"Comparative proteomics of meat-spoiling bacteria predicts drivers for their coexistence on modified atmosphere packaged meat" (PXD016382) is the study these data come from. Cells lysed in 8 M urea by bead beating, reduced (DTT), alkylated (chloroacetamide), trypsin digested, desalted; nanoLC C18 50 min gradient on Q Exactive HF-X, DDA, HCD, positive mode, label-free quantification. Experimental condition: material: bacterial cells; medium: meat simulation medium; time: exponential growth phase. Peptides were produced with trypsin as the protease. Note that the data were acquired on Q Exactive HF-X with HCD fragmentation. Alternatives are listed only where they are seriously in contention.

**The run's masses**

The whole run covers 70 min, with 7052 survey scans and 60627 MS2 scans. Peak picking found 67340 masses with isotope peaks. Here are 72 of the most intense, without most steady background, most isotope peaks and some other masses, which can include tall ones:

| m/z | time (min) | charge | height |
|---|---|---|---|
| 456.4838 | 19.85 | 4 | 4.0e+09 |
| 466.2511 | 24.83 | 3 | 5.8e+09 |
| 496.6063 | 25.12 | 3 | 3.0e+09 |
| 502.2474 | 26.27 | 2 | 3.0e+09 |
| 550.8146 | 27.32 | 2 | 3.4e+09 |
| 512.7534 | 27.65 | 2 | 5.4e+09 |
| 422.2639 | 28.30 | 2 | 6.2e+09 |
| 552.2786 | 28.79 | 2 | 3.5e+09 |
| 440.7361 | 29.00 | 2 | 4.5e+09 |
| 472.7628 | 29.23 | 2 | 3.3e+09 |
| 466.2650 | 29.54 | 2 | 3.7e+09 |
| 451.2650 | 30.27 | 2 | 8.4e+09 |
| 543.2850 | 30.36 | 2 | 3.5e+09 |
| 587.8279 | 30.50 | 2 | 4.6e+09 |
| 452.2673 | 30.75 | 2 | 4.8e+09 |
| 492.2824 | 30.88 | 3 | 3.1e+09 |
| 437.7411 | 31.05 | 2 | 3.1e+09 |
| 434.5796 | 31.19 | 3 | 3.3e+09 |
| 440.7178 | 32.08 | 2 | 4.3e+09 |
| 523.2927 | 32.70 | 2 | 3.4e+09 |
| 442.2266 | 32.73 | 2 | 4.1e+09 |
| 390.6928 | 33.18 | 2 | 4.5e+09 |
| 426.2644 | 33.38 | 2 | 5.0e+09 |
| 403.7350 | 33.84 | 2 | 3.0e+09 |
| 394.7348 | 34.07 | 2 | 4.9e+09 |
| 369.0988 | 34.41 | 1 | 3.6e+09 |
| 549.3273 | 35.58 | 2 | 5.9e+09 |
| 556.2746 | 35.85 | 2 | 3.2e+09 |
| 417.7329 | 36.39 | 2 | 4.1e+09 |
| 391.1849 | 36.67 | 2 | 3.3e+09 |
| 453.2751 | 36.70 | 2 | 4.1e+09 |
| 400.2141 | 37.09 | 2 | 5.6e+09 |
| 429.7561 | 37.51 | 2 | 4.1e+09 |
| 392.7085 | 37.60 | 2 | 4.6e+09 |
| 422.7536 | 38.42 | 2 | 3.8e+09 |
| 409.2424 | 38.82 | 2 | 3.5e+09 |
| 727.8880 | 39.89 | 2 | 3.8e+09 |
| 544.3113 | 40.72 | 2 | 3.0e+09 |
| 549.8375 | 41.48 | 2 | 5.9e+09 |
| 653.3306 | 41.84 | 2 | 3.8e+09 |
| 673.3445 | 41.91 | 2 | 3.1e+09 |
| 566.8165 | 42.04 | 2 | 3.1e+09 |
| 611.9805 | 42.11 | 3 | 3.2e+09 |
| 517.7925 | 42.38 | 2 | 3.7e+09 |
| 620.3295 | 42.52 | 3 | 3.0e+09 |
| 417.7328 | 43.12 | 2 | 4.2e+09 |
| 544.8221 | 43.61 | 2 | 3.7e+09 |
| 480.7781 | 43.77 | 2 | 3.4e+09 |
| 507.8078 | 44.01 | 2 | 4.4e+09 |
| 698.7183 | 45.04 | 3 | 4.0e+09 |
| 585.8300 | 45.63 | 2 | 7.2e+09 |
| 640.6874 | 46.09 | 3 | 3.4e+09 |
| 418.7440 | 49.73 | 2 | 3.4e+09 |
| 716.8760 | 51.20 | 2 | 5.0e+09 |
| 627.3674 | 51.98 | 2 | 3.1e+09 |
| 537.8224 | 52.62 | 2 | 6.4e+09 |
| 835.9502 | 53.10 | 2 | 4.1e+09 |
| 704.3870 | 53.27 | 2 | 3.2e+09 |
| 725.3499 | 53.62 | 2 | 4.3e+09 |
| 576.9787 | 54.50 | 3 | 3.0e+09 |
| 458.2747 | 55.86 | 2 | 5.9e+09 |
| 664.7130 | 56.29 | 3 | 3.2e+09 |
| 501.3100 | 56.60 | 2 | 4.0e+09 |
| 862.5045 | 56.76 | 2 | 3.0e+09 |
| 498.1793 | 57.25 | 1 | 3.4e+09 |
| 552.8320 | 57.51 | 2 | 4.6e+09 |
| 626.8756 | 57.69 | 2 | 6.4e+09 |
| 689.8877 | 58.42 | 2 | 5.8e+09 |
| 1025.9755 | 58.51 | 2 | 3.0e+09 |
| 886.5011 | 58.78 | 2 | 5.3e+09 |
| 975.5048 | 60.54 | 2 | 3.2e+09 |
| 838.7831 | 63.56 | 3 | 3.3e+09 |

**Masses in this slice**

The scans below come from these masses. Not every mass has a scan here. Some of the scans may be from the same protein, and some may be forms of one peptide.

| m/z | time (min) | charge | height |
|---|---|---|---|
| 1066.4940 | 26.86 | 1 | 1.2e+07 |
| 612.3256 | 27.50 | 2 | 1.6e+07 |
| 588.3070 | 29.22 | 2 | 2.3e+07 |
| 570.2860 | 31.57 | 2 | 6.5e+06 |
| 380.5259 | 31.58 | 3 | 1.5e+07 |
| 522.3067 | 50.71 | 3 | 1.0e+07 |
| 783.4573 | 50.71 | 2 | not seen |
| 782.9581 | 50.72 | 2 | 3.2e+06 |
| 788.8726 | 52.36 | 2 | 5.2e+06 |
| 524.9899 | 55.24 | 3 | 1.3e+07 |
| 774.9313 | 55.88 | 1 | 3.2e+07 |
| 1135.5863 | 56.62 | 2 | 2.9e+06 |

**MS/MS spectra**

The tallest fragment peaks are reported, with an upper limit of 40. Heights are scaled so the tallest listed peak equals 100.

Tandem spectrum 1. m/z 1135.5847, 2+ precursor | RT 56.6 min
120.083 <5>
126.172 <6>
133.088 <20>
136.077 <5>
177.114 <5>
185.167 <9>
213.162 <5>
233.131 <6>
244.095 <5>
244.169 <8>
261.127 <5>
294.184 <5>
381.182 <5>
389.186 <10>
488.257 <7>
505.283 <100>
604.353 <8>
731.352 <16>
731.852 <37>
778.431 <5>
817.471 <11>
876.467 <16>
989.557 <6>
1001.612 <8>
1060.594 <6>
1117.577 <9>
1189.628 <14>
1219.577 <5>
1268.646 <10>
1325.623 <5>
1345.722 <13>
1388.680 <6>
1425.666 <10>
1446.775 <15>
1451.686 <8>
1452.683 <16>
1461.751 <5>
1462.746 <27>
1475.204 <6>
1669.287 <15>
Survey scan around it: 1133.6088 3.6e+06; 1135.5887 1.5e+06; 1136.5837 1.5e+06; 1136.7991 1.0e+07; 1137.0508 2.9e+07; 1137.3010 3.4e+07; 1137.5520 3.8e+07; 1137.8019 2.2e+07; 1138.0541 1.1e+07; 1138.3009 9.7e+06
Interpretation: AFSSGSSSLTGVEAISNAVPNFK
ID confidence: very likely
From: APC family permease (KII88_08885, A0AB35G148)
Interpreted peaks: 294.184: y2, 505.283: y4, 604.353: y5, 876.467: y8, 989.557: y9, 1060.594: y10, 1189.628: y11, 1345.722: y13, 1446.775: y14, 488.257: y4-NH3, 120.083: F immonium

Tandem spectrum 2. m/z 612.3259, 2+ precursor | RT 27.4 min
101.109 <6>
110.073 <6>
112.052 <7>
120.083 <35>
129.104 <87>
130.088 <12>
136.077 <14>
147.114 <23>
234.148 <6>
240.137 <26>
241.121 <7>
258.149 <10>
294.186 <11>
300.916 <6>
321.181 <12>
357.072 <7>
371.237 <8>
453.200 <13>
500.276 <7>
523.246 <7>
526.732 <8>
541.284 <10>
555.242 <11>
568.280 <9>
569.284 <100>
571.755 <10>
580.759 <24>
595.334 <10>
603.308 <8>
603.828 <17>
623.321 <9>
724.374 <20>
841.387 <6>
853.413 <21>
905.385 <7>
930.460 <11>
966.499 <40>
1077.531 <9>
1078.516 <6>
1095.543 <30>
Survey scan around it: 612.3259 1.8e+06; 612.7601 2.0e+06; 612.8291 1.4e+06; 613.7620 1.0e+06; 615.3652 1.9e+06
Interpretation: KELETSNQFK
ID confidence: near certain
From: APC family permease (KII88_08885, A0AB35G148)
Interpreted peaks: 147.114: y1, 294.186: y2, 623.321: y5, 724.374: y6, 853.413: y7, 966.499: y8, 1095.543: y9, 258.149: b2, 371.237: b3, 500.276: b4, 930.460: b8, 1077.531: b9, 129.104: y1-H2O, 130.088: y1-NH3, 1078.516: y9-NH3, 240.137: b2-H2O, 241.121: b2-NH3, 101.109: a1, 120.083: F immonium

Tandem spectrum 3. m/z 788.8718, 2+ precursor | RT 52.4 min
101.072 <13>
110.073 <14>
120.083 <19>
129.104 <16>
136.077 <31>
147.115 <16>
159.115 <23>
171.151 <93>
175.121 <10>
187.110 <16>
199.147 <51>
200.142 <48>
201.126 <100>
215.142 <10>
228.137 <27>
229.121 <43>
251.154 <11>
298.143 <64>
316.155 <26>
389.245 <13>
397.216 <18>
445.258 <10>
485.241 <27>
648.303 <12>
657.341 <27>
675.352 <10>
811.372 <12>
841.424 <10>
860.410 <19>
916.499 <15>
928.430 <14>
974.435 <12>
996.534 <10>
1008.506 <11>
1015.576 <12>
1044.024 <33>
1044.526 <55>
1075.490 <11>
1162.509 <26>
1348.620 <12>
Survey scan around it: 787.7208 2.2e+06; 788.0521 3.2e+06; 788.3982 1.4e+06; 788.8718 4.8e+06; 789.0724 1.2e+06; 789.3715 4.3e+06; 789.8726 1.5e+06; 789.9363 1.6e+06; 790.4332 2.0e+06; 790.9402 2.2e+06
Interpretation: DISVSTYYYHLSE
ID confidence: near certain
From: APC family permease (KII88_08885, A0AB35G148)
Interpreted peaks: 485.241: y4, 648.303: y5, 811.372: y6, 974.435: y7, 1075.490: y8, 1162.509: y9, 1348.620: y11, 229.121: b2, 316.155: b3, 298.143: b3-H2O, 397.216: b4-H2O, 201.126: a2, 159.115: internal SV-CO, 187.110: internal SV, 251.154: internal HL, 110.073: H immonium, 136.077: Y immonium

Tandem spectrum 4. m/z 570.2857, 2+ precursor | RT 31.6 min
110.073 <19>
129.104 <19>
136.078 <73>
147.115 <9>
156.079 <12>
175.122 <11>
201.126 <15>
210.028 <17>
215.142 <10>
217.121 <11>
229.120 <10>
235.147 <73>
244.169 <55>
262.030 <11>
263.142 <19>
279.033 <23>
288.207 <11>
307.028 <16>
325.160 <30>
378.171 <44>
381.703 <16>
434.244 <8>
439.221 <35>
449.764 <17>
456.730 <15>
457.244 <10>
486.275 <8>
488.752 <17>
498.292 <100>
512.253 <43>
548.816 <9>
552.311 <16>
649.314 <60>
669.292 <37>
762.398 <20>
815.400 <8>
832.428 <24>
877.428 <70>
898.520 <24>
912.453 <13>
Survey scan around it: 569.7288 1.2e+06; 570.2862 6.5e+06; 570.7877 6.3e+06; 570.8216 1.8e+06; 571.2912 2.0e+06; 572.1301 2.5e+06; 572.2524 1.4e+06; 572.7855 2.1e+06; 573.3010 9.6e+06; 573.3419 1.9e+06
Interpretation: YVDIHSSYR
ID confidence: near certain
From: APC family permease (KII88_08885, A0AB35G148)
Interpreted peaks: 175.122: y1, 512.253: y4, 649.314: y5, 325.160: y5++, 762.398: y6, 381.703: y6++, 877.428: y7, 439.221: y7++, 488.752: y8++, 263.142: b2, 378.171: b3, 235.147: a2, 201.126: internal DI-CO, 229.120: internal DI, 110.073: H immonium, 136.078: Y immonium

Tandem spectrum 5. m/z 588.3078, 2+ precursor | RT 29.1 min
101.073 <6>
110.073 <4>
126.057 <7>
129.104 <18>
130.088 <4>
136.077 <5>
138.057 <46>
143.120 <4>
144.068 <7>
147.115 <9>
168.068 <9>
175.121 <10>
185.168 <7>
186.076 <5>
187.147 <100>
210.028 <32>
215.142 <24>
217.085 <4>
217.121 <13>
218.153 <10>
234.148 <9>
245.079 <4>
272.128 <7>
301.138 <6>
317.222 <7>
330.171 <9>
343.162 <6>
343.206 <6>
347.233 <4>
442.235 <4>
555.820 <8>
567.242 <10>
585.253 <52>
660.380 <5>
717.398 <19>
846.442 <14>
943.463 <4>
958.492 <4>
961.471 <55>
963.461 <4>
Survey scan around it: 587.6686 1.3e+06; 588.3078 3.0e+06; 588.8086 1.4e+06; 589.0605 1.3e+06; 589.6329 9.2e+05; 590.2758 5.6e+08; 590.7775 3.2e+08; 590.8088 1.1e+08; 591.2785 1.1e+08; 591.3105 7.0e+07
Interpretation: TLDEGGQQLSK
ID confidence: near certain
From: APC family permease (KII88_08885, A0AB35G148)
Interpreted peaks: 147.115: y1, 234.148: y2, 347.233: y3, 660.380: y6, 717.398: y7, 846.442: y8, 961.471: y9, 215.142: b2, 330.171: b3, 129.104: y1-H2O, 130.088: y1-NH3, 217.121: y2-NH3, 943.463: y9-H2O, 187.147: a2, 217.085: internal DE-CO, 245.079: internal DE, 101.073: Q immonium

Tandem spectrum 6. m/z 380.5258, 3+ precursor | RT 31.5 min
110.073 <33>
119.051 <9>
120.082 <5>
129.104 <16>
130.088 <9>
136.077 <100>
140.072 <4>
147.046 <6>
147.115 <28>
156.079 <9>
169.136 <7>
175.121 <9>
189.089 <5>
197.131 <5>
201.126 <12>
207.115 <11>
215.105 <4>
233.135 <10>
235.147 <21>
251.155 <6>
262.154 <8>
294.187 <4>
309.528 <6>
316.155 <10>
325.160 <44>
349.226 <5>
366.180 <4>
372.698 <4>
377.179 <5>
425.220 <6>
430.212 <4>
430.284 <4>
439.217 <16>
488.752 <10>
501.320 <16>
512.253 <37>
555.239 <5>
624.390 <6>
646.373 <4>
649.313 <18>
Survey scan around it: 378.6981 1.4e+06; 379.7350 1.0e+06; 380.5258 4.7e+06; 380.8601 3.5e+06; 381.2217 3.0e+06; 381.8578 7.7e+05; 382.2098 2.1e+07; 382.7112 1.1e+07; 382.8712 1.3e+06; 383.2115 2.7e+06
The same neutral mass as scan 4, at another charge and at about the same time. Recurring here: that scan's y1, y4, y5, y5++, y7++ and y8++.
Interpretation: YVDIHSSYR
ID confidence: near certain
From: APC family permease (KII88_08885, A0AB35G148)
Interpreted peaks: 175.121: y1, 425.220: y3, 512.253: y4, 649.313: y5, 325.160: y5++, 439.217: y7++, 488.752: y8++, 316.155: y5-H2O++, 372.698: y6-H2O++, 430.212: y7-H2O++, 235.147: a2, 215.105: internal VD, 251.155: internal IH, 366.180: internal DIH, 110.073: H immonium, 136.077: Y immonium

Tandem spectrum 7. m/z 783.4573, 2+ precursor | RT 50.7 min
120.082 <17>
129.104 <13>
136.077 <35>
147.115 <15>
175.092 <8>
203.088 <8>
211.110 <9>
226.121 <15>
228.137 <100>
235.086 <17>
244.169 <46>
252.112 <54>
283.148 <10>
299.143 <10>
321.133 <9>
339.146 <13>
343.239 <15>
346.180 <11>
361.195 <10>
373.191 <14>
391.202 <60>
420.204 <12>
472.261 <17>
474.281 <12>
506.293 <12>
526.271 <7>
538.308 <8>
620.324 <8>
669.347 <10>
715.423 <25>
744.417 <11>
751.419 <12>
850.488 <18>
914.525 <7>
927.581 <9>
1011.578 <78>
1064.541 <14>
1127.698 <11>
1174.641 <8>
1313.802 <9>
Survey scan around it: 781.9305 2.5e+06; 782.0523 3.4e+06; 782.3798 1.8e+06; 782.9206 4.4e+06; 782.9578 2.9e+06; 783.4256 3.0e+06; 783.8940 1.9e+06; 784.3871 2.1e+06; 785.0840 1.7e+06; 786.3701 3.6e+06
Interpretation: NHSVTVLVPQFVPK picked at isotope +1
ID confidence: near certain
From: APC family permease (KII88_08885, A0AB35G148)
Interpreted peaks: 147.115: y1, 244.169: y2, 343.239: y3, 715.423: y6, 927.581: y8, 1127.698: y10, 1313.802: y12, 252.112: b2, 339.146: b3, 751.419: b7, 850.488: b8, 538.308: b10++, 129.104: y1-H2O, 235.086: b2-NH3, 321.133: b3-H2O, 420.204: b4-H2O, 620.324: b6-H2O, 373.191: internal PQF, 472.261: internal VPQF, 120.082: F immonium

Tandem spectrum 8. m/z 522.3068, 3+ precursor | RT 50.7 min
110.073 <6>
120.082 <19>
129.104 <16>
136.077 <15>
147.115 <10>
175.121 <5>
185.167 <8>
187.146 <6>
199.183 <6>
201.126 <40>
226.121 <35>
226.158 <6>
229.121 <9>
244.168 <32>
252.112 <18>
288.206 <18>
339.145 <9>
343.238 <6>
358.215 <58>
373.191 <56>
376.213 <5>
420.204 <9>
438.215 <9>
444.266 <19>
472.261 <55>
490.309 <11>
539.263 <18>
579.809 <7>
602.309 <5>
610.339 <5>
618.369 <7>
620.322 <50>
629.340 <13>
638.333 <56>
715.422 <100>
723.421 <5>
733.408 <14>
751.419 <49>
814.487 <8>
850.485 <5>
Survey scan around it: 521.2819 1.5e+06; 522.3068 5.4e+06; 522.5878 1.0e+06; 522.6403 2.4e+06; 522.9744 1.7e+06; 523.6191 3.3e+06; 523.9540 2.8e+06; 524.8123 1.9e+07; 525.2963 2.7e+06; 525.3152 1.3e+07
Interpretation: NHSVTVLVPQFVPK
ID confidence: near certain
From: APC family permease (KII88_08885, A0AB35G148)
Interpreted peaks: 147.115: y1, 244.168: y2, 343.238: y3, 490.309: y4, 618.369: y5, 715.422: y6, 358.215: y6++, 814.487: y7, 252.112: b2, 339.145: b3, 438.215: b4, 539.263: b5, 638.333: b6, 751.419: b7, 376.213: b7++, 850.485: b8, 129.104: y1-H2O, 226.158: y2-H2O, 420.204: b4-H2O, 620.322: b6-H2O, 733.408: b7-H2O, 610.339: a6, 723.421: a7, 201.126: internal VT, 226.121: internal PQ, 373.191: internal PQF, 472.261: internal VPQF, 110.073: H immonium, 120.082: F immonium

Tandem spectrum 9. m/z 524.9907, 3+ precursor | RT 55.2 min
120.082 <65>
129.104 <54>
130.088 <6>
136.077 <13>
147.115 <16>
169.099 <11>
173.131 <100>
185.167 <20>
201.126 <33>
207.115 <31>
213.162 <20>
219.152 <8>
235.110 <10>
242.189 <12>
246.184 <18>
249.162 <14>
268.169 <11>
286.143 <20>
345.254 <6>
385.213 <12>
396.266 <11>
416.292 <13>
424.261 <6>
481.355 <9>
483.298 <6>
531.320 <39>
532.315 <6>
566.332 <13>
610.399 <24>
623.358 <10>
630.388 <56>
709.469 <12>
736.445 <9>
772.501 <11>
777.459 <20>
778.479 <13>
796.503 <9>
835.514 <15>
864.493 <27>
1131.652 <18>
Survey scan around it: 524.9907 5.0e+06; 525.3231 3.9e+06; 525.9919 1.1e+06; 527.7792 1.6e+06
Interpretation: SIIKPAVSFVDAVVK
ID confidence: near certain
From: APC family permease (KII88_08885, A0AB35G148)
Interpreted peaks: 147.115: y1, 246.184: y2, 345.254: y3, 173.131: y3++, 416.292: y4, 531.320: y5, 630.388: y6, 777.459: y7, 864.493: y8, 1131.652: y11, 566.332: y11++, 201.126: b2, 610.399: b6, 709.469: b7, 796.503: b8, 129.104: y1-H2O, 130.088: y1-NH3, 169.099: internal PA, 207.115: internal SF-CO, 235.110: internal SF, 242.189: internal IK, 268.169: internal PAV, 286.143: internal VDA, 385.213: internal VDAV, 396.266: internal KPAV, 120.082: F immonium

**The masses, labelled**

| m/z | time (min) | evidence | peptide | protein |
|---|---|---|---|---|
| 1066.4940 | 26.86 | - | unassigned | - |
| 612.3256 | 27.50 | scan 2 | KELETSNQFK | APC family permease (A0AB35G148) |
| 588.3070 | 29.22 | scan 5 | TLDEGGQQLSK | APC family permease (A0AB35G148) |
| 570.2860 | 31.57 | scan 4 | YVDIHSSYR | APC family permease (A0AB35G148) |
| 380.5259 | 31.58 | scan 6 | YVDIHSSYR | APC family permease (A0AB35G148) |
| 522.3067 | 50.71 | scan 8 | NHSVTVLVPQFVPK | APC family permease (A0AB35G148) |
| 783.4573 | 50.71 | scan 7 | NHSVTVLVPQFVPK picked at isotope +1 | APC family permease (A0AB35G148) |
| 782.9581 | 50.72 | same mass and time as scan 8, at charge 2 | NHSVTVLVPQFVPK | APC family permease (A0AB35G148) |
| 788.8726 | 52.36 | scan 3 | DISVSTYYYHLSE | APC family permease (A0AB35G148) |
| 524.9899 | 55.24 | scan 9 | SIIKPAVSFVDAVVK | APC family permease (A0AB35G148) |
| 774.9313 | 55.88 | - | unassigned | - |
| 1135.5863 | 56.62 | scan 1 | AFSSGSSSLTGVEAISNAVPNFK | APC family permease (A0AB35G148) |

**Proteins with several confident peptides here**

- Scans 1, 2, 3, 4, 5, 6, 7, 8 and 9: 7 peptides of APC family permease (KII88_08885, A0AB35G148). These scans cover residues 16-26, 220-242, 519-528, 536-559, 565-578 and 602-614 of its 614 residues.